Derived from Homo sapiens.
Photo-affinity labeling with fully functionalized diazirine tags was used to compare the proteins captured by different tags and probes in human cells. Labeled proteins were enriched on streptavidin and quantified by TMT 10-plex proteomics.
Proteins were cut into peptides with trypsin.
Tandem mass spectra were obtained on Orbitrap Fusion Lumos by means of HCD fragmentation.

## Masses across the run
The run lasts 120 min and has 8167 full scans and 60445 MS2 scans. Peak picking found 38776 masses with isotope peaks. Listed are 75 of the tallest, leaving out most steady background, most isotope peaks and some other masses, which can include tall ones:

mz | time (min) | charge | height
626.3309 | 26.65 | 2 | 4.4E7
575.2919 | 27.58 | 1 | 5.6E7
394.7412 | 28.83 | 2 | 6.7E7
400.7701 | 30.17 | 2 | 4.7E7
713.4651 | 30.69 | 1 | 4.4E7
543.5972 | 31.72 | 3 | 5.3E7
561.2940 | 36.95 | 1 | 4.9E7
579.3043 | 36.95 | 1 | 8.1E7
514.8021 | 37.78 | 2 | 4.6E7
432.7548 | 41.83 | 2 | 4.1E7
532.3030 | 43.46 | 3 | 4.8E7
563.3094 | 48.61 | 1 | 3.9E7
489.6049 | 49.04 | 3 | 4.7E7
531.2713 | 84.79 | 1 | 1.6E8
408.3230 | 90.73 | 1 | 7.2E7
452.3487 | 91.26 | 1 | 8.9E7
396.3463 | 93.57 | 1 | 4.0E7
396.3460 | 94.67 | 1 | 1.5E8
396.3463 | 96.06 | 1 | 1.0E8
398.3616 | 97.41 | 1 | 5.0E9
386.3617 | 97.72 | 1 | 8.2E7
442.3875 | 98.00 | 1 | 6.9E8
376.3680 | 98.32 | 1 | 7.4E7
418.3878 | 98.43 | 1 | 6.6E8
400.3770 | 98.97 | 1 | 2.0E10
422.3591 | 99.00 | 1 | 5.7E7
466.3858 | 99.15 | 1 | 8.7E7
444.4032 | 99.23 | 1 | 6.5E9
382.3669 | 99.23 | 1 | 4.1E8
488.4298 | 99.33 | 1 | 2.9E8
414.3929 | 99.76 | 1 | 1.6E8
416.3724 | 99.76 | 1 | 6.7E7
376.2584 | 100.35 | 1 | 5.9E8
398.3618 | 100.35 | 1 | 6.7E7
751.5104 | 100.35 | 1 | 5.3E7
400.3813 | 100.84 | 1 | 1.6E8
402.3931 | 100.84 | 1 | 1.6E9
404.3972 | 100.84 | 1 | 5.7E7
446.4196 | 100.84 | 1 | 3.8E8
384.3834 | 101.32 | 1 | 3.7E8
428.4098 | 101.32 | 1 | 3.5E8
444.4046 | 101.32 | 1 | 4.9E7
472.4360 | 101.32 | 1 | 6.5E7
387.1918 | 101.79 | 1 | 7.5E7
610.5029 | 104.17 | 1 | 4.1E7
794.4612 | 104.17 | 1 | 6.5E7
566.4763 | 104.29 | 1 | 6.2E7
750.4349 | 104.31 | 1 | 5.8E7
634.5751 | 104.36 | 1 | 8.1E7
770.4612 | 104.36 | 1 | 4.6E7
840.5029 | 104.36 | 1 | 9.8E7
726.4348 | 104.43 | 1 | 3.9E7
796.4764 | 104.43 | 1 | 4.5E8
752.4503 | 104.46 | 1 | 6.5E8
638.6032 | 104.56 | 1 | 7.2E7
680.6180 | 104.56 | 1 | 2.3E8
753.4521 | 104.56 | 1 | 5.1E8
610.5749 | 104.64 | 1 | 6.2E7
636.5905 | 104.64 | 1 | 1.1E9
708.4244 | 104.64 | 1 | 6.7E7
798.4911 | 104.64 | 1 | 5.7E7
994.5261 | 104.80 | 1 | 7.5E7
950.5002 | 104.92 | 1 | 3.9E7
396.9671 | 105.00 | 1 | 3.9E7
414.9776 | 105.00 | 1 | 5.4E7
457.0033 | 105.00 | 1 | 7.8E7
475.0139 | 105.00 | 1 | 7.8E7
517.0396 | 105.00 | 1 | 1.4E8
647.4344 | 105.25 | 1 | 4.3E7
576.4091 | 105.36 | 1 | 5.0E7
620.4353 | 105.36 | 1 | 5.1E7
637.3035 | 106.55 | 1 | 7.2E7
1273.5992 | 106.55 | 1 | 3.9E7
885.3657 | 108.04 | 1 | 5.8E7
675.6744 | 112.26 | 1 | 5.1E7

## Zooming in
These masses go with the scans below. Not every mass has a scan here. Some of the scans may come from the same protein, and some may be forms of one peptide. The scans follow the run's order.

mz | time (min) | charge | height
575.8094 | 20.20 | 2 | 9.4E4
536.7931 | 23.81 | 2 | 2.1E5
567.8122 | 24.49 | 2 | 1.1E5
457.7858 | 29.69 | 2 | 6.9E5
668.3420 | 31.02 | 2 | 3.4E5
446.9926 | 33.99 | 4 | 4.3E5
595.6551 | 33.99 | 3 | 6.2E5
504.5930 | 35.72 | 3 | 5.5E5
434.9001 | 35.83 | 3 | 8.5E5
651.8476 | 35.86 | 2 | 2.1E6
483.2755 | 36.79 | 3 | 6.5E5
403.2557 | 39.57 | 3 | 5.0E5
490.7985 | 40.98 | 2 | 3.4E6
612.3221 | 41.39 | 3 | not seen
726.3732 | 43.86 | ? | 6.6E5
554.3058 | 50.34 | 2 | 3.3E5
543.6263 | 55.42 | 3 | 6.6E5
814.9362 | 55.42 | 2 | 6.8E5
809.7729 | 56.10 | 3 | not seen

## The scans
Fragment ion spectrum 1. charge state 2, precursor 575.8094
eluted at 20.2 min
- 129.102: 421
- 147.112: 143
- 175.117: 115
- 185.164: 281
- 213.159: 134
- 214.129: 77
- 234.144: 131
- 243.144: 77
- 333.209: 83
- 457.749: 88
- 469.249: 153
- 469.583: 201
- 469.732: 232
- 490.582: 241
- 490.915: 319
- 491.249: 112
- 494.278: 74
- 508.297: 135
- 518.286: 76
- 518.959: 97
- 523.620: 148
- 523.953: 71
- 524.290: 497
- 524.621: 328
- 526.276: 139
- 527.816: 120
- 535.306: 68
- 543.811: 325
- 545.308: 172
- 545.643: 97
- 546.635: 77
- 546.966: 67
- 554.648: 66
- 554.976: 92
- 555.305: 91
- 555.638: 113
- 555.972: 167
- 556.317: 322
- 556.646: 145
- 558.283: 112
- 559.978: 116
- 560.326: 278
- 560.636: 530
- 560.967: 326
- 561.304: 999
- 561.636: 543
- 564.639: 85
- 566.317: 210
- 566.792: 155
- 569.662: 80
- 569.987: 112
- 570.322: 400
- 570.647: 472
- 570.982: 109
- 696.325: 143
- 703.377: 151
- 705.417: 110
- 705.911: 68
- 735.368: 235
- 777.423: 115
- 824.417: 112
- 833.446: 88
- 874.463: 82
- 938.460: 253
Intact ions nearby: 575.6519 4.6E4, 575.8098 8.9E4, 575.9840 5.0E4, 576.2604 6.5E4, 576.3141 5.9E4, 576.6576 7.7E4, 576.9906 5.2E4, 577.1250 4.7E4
Best candidate: VLNKTM[Oxidation]DVSK (90%)
Protein: Proteasome subunit alpha type-4 (PSMA4, P25789)
Ion assignments: 129.102 = y1-H2O, 147.112 = y1, 185.164 = a2, 213.159 = b2, 234.144 = y2, 333.209 = y3, 469.732 = y8++, 494.278 = y9-CH4SO++, 526.276 = y9++, 543.811 = precursor-CH4SO++, 696.325 = y6, 703.377 = b6, 824.417 = y7, 874.463 = y8-CH4SO, 938.460 = y8

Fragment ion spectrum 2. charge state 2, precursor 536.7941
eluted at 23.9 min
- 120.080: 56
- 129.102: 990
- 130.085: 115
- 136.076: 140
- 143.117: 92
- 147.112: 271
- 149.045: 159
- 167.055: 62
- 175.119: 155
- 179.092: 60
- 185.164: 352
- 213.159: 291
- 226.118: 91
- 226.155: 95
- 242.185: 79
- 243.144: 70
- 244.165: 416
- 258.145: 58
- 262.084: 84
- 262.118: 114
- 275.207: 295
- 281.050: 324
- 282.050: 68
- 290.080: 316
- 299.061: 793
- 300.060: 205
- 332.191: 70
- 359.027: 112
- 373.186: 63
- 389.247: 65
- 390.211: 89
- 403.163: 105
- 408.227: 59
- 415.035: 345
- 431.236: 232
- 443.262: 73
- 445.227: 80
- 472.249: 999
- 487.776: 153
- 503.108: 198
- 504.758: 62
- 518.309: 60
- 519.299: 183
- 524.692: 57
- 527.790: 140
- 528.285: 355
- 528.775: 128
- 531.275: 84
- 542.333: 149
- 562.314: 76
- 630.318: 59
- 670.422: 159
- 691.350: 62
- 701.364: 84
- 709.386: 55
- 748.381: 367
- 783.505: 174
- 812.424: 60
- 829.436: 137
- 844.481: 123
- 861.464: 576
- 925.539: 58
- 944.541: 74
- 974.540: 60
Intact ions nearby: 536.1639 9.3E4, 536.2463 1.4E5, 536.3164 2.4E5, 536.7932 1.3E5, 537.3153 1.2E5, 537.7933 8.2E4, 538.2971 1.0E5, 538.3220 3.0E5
Best candidate: C[Carbamidomethyl]EIKVAQPK (99%)
Protein: Heterogeneous nuclear ribonucleoprotein A/B (HNRNPAB, Q99729) (or a close relative)
Ion assignments: 129.102 = y1-H2O, 130.085 = y1-NH3, 147.112 = y1, 226.155 = y2-H2O, 244.165 = y2, 262.084 = a2, 290.080 = b2, 403.163 = b3, 443.262 = y4, 527.790 = precursor-H2O++, 528.285 = precursor-NH3++, 542.333 = y5, 630.318 = b5, 670.422 = y6, 701.364 = b6, 783.505 = y7

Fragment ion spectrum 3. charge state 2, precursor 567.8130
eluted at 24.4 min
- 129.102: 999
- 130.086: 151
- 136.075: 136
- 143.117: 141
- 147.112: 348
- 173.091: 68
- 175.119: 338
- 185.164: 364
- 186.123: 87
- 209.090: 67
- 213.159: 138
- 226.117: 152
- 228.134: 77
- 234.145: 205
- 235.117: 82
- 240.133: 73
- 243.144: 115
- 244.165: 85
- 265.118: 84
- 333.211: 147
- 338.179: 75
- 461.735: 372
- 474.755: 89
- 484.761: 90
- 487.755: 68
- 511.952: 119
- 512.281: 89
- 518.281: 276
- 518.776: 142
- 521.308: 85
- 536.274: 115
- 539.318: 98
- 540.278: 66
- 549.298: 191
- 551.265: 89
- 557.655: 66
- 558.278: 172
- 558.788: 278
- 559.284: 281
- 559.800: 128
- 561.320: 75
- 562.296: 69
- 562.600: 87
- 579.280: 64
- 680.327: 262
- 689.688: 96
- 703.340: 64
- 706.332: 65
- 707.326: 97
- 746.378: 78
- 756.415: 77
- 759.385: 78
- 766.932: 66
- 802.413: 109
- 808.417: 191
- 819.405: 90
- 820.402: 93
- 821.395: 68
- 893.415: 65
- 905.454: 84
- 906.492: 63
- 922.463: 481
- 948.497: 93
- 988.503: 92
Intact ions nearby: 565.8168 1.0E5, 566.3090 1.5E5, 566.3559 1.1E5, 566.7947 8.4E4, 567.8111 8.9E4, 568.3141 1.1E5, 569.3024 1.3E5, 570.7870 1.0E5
Against scan 1, the neutral mass is about 15.99 Da lighter. Shared peaks include scan 1's b2, y1, y2 and y3. Shifted by that mass, divided by the ion's charge: that scan's y6 to 680.327, y7 to 808.417, y8 to 922.463, y8++ to 461.735, y9++ to 518.281.
Best candidate: VLNKTMDVSK (99%)
Protein: Proteasome subunit alpha type-4 (PSMA4, P25789)
Ion assignments: 129.102 = y1-H2O, 130.086 = y1-NH3, 147.112 = y1, 185.164 = a2, 213.159 = b2, 234.145 = y2, 333.211 = y3, 461.735 = y8++, 518.281 = y9++, 539.318 = b5-NH3, 579.280 = y5, 680.327 = y6, 802.413 = b7, 808.417 = y7, 922.463 = y8, 988.503 = b9

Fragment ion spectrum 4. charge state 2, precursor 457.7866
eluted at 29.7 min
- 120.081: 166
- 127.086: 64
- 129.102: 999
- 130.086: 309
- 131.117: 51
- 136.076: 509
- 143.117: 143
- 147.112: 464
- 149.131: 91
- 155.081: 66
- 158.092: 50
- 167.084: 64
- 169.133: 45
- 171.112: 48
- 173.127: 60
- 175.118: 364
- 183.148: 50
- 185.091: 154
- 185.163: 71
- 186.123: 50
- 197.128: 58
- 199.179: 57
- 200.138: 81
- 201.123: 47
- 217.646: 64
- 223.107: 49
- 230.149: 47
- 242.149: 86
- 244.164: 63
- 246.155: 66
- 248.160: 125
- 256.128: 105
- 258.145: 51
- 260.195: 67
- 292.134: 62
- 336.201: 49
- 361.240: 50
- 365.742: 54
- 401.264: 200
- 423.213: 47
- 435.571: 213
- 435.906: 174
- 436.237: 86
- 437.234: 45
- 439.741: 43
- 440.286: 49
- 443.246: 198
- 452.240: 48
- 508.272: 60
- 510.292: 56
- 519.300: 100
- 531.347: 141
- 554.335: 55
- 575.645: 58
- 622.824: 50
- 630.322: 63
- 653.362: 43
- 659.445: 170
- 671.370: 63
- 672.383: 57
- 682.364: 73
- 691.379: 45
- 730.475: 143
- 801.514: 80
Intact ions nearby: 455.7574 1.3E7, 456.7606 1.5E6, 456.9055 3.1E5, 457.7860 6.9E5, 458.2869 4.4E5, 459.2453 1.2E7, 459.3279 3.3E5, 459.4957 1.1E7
Best candidate: [Acetyl]-AAAKVALTK (99%)
Protein: Electrogenic aspartate/glutamate antiporter SLC25A13, mitochondrial (SLC25A13, Q9UJS0)
Ion assignments: 129.102 = y1-H2O, 130.086 = y1-NH3, 147.112 = y1, 167.084 = b2-H2O, 185.091 = b2, 230.149 = y2-H2O, 242.149 = b5++, 248.160 = y2, 256.128 = b3, 361.240 = y3, 365.742 = y7++, 401.264 = y8++, 531.347 = y5, 554.335 = b6, 659.445 = y6, 730.475 = y7, 801.514 = y8

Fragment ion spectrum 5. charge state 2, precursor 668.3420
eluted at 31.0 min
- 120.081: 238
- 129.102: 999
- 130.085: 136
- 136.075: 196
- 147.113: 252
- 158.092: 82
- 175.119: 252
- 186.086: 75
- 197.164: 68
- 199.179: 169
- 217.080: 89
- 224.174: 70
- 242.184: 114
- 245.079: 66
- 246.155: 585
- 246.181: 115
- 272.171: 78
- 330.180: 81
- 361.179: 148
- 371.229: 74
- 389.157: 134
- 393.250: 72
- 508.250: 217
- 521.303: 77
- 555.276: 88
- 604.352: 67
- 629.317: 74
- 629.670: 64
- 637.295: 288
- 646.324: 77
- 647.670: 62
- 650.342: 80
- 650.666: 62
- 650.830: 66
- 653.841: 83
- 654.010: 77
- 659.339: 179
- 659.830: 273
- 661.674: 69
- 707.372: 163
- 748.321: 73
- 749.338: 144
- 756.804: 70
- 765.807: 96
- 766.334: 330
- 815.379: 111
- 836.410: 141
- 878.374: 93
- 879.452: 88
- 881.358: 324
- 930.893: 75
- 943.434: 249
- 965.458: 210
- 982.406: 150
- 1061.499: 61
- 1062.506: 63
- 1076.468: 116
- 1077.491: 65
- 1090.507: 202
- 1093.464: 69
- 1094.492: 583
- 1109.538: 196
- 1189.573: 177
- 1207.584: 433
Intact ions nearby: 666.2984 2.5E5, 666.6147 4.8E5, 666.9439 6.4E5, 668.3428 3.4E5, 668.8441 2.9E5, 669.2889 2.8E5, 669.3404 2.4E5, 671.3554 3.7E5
Best candidate: KLEEEGEQFVK (99%)
Protein: Sterol carrier protein 2 (SCP2, P22307)
Ion assignments: 120.081 = imm. F, 129.102 = y1-H2O, 130.085 = y1-NH3, 147.113 = y1, 224.174 = b2-H2O, 242.184 = b2, 246.181 = y2, 371.229 = b3, 393.250 = y3, 521.303 = y4, 629.317 = b5, 659.339 = precursor-H2O++, 659.830 = precursor-NH3++, 707.372 = y6, 815.379 = b7, 836.410 = y7, 943.434 = b8, 965.458 = y8, 1062.506 = a9, 1090.507 = b9, 1094.492 = y9, 1189.573 = b10, 1207.584 = y10

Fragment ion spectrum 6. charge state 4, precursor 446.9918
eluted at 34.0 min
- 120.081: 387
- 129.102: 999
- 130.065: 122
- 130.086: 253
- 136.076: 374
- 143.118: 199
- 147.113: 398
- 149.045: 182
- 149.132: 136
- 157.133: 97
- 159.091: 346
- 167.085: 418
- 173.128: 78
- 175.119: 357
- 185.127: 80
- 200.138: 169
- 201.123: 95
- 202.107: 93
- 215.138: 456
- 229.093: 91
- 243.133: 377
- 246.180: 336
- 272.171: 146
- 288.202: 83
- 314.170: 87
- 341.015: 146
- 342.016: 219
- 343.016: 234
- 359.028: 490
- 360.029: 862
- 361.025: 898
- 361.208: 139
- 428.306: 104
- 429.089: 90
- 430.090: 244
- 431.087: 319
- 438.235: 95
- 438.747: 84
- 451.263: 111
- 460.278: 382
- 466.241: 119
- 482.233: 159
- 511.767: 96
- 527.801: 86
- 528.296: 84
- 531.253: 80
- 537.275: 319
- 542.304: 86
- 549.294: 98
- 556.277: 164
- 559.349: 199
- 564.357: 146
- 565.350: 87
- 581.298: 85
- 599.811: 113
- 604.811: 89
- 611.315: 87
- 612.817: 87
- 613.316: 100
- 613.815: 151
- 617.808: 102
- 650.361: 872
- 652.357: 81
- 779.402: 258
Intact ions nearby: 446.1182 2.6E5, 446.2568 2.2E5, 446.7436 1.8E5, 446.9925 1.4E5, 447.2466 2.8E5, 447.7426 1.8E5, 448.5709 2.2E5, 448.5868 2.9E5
Best candidate: VKDGPGGKEATWVVDVK (90%)
Protein: Sterol carrier protein 2 (SCP2, P22307)
Ion assignments: 129.102 = y1-H2O, 130.086 = y1-NH3, 147.113 = y1, 159.091 = imm. W, 246.180 = y2, 314.170 = internal VVD, 361.208 = y3, 460.278 = y4, 511.767 = b11-H2O++, 537.275 = b6-NH3, 559.349 = y5, 604.811 = b12-H2O++, 611.315 = b7, 613.815 = b12++, 779.402 = y15++

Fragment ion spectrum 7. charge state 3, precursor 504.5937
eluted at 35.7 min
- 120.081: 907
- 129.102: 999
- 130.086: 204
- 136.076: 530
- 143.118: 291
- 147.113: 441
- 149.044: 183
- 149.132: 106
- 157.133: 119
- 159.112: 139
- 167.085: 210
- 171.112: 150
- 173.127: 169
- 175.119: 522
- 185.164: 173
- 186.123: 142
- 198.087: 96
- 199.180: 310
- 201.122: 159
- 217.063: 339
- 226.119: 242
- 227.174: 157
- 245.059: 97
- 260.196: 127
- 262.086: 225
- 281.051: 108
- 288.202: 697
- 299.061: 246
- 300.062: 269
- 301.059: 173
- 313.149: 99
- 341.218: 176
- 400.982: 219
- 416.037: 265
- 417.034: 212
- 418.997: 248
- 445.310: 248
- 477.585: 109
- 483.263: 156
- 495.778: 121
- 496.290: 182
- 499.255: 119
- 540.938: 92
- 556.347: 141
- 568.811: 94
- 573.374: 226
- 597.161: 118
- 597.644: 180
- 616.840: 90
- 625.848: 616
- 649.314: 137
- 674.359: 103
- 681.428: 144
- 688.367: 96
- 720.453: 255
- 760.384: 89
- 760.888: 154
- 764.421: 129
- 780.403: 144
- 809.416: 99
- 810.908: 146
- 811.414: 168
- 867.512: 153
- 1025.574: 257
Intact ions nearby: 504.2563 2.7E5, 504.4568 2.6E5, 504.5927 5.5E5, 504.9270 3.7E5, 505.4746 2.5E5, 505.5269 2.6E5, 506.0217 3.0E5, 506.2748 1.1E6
Best candidate: M[Oxidation]NPQSAFFQGKLK (99%)
Protein: Sterol carrier protein 2 (SCP2, P22307)
Ion assignments: 120.081 = imm. F, 129.102 = y1-H2O, 130.086 = y1-NH3, 147.113 = y1, 198.087 = b2-CH4SO, 245.059 = b2-NH3, 260.196 = y2, 262.086 = b2, 313.149 = internal PQS, 445.310 = y4, 483.263 = precursor-CH4SO+++, 556.347 = y5-NH3, 568.811 = y10-NH3++, 573.374 = y5, 616.840 = y11-H2O++, 625.848 = y11++, 674.359 = y12-NH3++, 720.453 = y6, 867.512 = y7, 1025.574 = y9

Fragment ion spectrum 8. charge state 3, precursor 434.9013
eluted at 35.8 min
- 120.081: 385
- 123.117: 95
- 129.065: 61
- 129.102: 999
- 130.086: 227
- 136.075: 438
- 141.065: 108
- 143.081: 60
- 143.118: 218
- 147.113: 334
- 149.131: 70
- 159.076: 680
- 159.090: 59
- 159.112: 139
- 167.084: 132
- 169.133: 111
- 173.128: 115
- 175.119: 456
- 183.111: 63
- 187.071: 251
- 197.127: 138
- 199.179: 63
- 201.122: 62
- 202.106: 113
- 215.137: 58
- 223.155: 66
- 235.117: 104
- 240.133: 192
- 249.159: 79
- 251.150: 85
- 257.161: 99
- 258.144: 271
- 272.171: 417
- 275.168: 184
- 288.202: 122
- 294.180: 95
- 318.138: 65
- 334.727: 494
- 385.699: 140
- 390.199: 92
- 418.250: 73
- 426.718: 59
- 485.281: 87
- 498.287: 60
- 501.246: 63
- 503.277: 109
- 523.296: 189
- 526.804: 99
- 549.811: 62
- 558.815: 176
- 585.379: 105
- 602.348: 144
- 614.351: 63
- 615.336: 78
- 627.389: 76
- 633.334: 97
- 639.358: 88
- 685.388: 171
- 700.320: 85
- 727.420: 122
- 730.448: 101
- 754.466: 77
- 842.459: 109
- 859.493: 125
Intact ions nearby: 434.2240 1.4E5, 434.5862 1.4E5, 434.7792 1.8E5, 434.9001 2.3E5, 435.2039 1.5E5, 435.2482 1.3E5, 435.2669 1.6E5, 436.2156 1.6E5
Best candidate: DAASVEKVLDQK (99%)
Protein: Heterogeneous nuclear ribonucleoprotein A/B (HNRNPAB, Q99729)
Ion assignments: 129.102 = y1-H2O, 130.086 = y1-NH3, 147.113 = y1, 159.076 = a2, 187.071 = b2, 257.161 = y2-H2O, 258.144 = y2-NH3, 275.168 = y2, 390.199 = y3, 485.281 = y4-H2O, 503.277 = y4, 523.296 = y9++, 549.811 = y10-H2O++, 558.815 = y10++, 602.348 = y5, 730.448 = y6, 842.459 = y7-NH3, 859.493 = y7

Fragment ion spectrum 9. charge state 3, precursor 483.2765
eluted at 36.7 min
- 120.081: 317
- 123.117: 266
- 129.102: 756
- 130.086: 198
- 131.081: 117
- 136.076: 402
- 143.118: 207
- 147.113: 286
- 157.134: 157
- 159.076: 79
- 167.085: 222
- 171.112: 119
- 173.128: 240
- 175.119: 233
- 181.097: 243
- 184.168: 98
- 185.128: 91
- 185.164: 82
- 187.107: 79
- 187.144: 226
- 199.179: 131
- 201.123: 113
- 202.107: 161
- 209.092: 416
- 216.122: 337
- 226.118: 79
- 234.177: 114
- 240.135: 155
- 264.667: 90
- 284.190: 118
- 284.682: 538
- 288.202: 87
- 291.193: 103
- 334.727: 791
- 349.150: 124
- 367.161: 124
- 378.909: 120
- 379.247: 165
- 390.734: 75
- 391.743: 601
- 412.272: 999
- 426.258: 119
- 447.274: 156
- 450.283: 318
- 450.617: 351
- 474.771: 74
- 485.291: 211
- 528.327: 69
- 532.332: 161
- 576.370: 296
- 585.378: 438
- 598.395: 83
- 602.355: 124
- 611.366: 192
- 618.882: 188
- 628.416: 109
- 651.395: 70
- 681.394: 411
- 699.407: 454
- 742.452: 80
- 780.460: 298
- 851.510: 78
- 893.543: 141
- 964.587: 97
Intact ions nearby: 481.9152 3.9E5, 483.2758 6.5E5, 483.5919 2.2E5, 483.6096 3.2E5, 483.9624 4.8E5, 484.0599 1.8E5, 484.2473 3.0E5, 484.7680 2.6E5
Best candidate: EPGTVALVSKVGYK (99%)
Protein: GrpE protein homolog 1, mitochondrial (GRPEL1, Q9HAV7)
Ion assignments: 129.102 = y1-H2O, 130.086 = y1-NH3, 136.076 = imm. Y, 147.113 = y1, 209.092 = b2-H2O, 367.161 = b4-H2O, 390.734 = y7++, 447.274 = y8++, 532.332 = y10++, 602.355 = y12-H2O++, 611.366 = y12++, 681.394 = y6, 780.460 = y7, 893.543 = y8, 964.587 = y9

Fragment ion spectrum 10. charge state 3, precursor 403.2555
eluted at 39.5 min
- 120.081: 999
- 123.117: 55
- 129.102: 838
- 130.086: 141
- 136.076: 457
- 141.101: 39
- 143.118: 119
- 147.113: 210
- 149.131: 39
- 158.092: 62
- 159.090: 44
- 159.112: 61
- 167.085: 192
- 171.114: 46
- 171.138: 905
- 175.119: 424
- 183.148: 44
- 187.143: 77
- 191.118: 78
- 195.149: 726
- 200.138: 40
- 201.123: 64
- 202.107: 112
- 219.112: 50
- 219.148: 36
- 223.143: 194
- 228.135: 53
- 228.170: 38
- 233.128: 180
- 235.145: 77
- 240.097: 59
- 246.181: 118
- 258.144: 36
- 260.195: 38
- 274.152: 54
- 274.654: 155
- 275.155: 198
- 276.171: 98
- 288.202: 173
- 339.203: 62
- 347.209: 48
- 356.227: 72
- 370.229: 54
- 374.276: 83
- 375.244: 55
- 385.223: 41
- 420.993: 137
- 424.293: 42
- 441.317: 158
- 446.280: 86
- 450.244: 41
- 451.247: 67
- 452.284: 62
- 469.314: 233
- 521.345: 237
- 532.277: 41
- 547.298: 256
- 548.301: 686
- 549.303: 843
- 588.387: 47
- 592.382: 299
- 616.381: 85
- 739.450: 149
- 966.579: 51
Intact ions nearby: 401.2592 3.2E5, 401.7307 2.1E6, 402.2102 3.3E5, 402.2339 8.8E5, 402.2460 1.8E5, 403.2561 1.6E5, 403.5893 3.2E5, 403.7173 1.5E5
Best candidate: KIGGIFAFKVK (99%)
Protein: Sterol carrier protein 2 (SCP2, P22307)
Ion assignments: 120.081 = imm. F, 129.102 = y1-H2O, 130.086 = y1-NH3, 141.101 = b3-H2O++, 147.113 = y1, 228.135 = internal IGG, 228.170 = y2-H2O, 246.181 = y2, 339.203 = b4-NH3, 347.209 = internal AFK, 356.227 = b4, 370.229 = y6++, 374.276 = y3, 441.317 = a5, 452.284 = b5-NH3, 469.314 = b5, 521.345 = y4, 588.387 = a6, 592.382 = y5, 616.381 = b6, 739.450 = y6, 966.579 = y9

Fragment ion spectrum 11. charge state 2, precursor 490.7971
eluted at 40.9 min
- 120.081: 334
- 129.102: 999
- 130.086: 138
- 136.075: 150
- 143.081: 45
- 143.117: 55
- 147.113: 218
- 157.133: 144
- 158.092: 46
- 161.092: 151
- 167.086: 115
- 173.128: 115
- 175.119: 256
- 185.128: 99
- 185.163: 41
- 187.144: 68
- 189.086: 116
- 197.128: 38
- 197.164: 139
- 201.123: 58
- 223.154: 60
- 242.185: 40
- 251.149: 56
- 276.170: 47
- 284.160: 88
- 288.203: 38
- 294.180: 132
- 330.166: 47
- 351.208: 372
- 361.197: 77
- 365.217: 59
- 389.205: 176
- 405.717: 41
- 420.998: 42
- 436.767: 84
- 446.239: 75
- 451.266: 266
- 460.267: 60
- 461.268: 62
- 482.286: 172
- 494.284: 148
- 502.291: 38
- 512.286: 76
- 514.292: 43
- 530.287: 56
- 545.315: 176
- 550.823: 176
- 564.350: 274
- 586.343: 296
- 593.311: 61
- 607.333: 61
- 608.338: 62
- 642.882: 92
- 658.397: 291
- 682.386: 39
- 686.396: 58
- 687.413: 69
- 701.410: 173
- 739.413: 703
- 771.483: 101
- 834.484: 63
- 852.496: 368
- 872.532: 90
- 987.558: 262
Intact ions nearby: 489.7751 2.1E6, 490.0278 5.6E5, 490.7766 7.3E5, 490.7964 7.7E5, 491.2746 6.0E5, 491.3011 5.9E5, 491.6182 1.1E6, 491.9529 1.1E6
Relative to scan 10, this peptide measures about 227.17 Da lighter. The peaks in common include that scan's y1. Shifted by that mass: that scan's y4 to 294.180 (y2 here), y5 to 365.217 (y3 here), y6 to 512.286 (y4 here), y9 to 739.413 (y7 here).
Best candidate: KIGGIFAFK (99%)
Protein: Sterol carrier protein 2 (SCP2, P22307)
Ion assignments: 120.081 = imm. F, 129.102 = y1-H2O, 130.086 = y1-NH3, 147.113 = y1, 242.185 = b2, 276.170 = y2-H2O, 294.180 = y2, 365.217 = y3, 482.286 = precursor-NH3++, 512.286 = y4, 608.338 = y5-NH3, 682.386 = y6, 687.413 = b7, 739.413 = y7, 834.484 = b8, 852.496 = y8
Probably co-isolated: TSIAIDTIINQKR/3 at m/z 491.62, with 175.119 = y1, 189.086 = b2, 545.315 = y4, 658.397 = y5, 771.483 = y6, 872.532 = y7, 987.558 = y8

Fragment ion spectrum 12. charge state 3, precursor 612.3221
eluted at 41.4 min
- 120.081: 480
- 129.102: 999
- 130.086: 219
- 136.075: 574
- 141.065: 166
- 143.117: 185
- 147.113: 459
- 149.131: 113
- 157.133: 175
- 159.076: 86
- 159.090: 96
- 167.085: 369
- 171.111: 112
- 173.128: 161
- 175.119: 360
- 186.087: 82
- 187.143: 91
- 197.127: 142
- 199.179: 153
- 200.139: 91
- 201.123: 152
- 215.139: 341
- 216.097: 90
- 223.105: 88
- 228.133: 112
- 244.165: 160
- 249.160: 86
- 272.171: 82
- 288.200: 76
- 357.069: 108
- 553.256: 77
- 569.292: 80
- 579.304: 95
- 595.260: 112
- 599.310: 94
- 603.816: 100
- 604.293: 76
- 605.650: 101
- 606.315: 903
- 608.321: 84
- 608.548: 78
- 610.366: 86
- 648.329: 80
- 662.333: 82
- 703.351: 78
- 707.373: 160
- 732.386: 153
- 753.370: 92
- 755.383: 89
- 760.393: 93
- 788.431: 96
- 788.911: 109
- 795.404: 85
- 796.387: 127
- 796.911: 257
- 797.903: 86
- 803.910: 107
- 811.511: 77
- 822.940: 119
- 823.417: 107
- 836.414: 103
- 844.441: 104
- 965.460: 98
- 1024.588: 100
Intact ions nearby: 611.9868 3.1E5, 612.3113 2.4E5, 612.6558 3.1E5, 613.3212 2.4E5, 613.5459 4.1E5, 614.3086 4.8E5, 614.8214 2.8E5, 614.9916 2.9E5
Against scan 5, this peptide measures about 499.28 Da heavier. Recurring here: that scan's y1, y6, y7 and y8.
Best candidate: EIEKKLEEEGEQFVK (90%)
Protein: Sterol carrier protein 2 (SCP2, P22307)
Ion assignments: 120.081 = imm. F, 129.102 = y1-H2O, 130.086 = y1-NH3, 147.113 = y1, 197.127 = y3++, 215.139 = a2, 604.293 = y10++, 606.315 = precursor-H2O+++, 610.366 = b5-H2O, 707.373 = y6, 732.386 = y12++, 795.404 = b13++, 796.911 = y13++, 836.414 = y7, 844.441 = y14-H2O++, 965.460 = y8

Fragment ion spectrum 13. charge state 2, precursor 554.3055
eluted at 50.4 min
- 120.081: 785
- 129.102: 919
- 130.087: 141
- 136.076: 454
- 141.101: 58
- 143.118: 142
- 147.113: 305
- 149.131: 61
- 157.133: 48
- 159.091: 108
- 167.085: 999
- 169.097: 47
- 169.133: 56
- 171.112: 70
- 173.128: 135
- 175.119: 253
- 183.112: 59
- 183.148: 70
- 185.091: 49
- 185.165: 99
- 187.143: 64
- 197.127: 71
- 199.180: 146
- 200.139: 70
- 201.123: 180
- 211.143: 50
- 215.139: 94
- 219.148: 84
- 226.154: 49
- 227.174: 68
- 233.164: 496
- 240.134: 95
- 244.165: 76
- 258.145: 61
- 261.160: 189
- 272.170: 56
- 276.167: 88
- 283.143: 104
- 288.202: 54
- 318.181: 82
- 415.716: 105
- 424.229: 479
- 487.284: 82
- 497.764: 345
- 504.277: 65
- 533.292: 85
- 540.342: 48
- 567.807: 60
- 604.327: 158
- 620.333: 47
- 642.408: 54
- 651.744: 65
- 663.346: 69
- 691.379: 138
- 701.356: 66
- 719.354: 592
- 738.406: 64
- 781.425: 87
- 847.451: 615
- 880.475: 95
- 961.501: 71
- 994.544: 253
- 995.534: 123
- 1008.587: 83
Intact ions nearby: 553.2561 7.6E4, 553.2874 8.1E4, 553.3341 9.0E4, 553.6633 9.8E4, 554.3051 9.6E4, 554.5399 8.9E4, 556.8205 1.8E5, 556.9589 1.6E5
Best candidate: LFKDAASVEK (99%)
Protein: Heterogeneous nuclear ribonucleoprotein A/B (HNRNPAB, Q99729)
Ion assignments: 120.081 = imm. F, 129.102 = y1-H2O, 130.087 = y1-NH3, 147.113 = y1, 233.164 = a2, 258.145 = y2-H2O, 261.160 = b2, 415.716 = y8-NH3++, 424.229 = y8++, 497.764 = y9++, 504.277 = b4, 533.292 = y5, 604.327 = y6, 719.354 = y7, 847.451 = y8, 961.501 = b9

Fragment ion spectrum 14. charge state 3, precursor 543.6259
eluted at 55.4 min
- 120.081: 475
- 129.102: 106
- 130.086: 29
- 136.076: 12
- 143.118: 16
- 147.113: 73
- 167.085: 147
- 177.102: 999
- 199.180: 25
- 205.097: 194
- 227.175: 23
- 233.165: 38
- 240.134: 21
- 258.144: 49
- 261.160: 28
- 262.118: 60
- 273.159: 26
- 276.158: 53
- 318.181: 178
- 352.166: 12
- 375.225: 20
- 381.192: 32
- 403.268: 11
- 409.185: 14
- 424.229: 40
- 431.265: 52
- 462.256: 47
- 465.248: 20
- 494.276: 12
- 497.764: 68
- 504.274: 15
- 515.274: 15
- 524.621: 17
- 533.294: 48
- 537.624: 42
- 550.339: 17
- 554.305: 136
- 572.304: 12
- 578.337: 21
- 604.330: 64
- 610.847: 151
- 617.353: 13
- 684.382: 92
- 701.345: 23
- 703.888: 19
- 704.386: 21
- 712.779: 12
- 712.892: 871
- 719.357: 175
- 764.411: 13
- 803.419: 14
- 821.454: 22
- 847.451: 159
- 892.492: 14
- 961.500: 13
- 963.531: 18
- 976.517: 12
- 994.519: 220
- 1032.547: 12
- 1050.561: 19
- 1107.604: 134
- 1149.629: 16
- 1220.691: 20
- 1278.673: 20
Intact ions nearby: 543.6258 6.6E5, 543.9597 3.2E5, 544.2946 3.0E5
Against scan 13, the neutral mass is about 521.26 Da heavier. The peaks in common include that scan's y1, y5, y6, y7, y8, y8++ and y9++.
Best candidate: GFGFILFKDAASVEK (99%)
Protein: Heterogeneous nuclear ribonucleoprotein A/B (HNRNPAB, Q99729)
Ion assignments: 120.081 = imm. F, 129.102 = y1-H2O, 130.086 = y1-NH3, 147.113 = y1, 177.102 = a2, 199.180 = internal IL-CO, 205.097 = b2, 227.175 = internal IL, 233.165 = internal FI-CO, 258.144 = y2-H2O, 261.160 = internal FI, 262.118 = b3, 276.158 = y2, 318.181 = internal GFI, 352.166 = internal FGF, 375.225 = y3, 381.192 = a4, 409.185 = b4, 424.229 = y8++, 431.265 = internal GFIL, 462.256 = y4, 465.248 = internal FGFI, 497.764 = y9++, 504.274 = b9-H2O++, 524.621 = y14+++, 533.294 = y5, 537.624 = precursor-H2O+++, 554.305 = y10++, 604.330 = y6, 610.847 = y11++, 684.382 = y12++, 701.345 = y7-H2O, 703.888 = y13-H2O++, 704.386 = y13-NH3++, 712.892 = y13++, 719.357 = y7, 764.411 = b7-H2O, 847.451 = y8, 976.517 = y9-H2O, 994.519 = y9, 1107.604 = y10, 1220.691 = y11

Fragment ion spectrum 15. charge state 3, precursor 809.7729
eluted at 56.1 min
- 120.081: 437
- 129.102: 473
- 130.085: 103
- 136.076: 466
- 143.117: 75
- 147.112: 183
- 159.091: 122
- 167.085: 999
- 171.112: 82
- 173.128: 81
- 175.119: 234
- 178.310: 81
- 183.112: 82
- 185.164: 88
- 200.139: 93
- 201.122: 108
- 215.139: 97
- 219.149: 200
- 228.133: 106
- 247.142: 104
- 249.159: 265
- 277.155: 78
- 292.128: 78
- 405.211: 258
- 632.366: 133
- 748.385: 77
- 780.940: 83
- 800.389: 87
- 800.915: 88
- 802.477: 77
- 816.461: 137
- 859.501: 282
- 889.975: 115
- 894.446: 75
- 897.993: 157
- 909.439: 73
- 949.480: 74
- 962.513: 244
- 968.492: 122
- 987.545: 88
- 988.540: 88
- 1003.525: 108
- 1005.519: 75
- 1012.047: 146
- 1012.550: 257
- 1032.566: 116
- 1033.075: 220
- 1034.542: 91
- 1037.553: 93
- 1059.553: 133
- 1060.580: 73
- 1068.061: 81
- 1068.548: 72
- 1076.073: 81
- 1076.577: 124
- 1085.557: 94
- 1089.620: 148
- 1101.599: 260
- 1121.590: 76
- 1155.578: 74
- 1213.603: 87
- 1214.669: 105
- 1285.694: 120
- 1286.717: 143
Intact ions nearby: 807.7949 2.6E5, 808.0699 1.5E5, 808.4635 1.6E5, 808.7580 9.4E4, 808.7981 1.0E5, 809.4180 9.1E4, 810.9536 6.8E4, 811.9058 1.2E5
Best candidate: LYQVEYAFKAINQGGLTSVAVR (99%)
Protein: Proteasome subunit alpha type-6 (PSMA6, P60900)
Ion assignments: 120.081 = imm. F, 136.076 = imm. Y, 143.117 = internal GL-CO, 171.112 = internal GL, 175.119 = y1, 200.139 = internal KA, 215.139 = internal LT, 228.133 = internal QV, 249.159 = a2, 277.155 = b2, 292.128 = internal YQ, 405.211 = b3, 632.366 = y6, 780.940 = y15++, 802.477 = y8, 816.461 = y16++, 859.501 = y9, 889.975 = b16-NH3++, 897.993 = y17++, 962.513 = y18++, 987.545 = y10, 988.540 = y10 13C, 1003.525 = y19-NH3++, 1012.047 = y19++, 1012.550 = y19++ 13C, 1068.548 = b20-H2O++, 1076.073 = y20++, 1076.577 = y20++ 13C, 1101.599 = y11, 1213.603 = b10, 1214.669 = y12

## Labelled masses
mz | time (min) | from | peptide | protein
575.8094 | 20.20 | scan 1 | VLNKTM[Oxidation]DVSK | PSMA4
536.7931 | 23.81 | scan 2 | C[Carbamidomethyl]EIKVAQPK | HNRNPAB (or a close relative)
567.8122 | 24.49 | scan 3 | VLNKTMDVSK | PSMA4
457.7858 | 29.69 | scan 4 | [Acetyl]-AAAKVALTK | SLC25A13
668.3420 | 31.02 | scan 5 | KLEEEGEQFVK | SCP2
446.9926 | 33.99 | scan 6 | VKDGPGGKEATWVVDVK | SCP2
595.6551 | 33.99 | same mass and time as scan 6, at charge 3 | VKDGPGGKEATWVVDVK | SCP2
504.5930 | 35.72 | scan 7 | M[Oxidation]NPQSAFFQGKLK | SCP2
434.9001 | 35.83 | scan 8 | DAASVEKVLDQK | HNRNPAB
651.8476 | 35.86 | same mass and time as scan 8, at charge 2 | DAASVEKVLDQK | HNRNPAB
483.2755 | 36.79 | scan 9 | EPGTVALVSKVGYK | GRPEL1
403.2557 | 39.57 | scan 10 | KIGGIFAFKVK | SCP2
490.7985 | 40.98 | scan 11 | KIGGIFAFK | SCP2
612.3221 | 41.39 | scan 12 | EIEKKLEEEGEQFVK | SCP2
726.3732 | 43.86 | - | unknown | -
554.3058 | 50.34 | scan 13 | LFKDAASVEK | HNRNPAB
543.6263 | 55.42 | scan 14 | GFGFILFKDAASVEK | HNRNPAB
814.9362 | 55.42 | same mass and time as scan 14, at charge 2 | GFGFILFKDAASVEK | HNRNPAB
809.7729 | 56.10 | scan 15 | LYQVEYAFKAINQGGLTSVAVR | PSMA6

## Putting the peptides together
- Scans 2, 8, 13 and 14: 4 peptides of Heterogeneous nuclear ribonucleoprotein A/B (HNRNPAB, Q99729). These scans cover residues 111-130 and 224-232 of its 332 residues. 1 of the peptides could also come from a close relative.
- Scans 5, 6, 7, 10, 11 and 12: 6 peptides of Sterol carrier protein 2 (SCP2, P22307). These scans cover residues 439-479 and 512-524 of its 547 residues.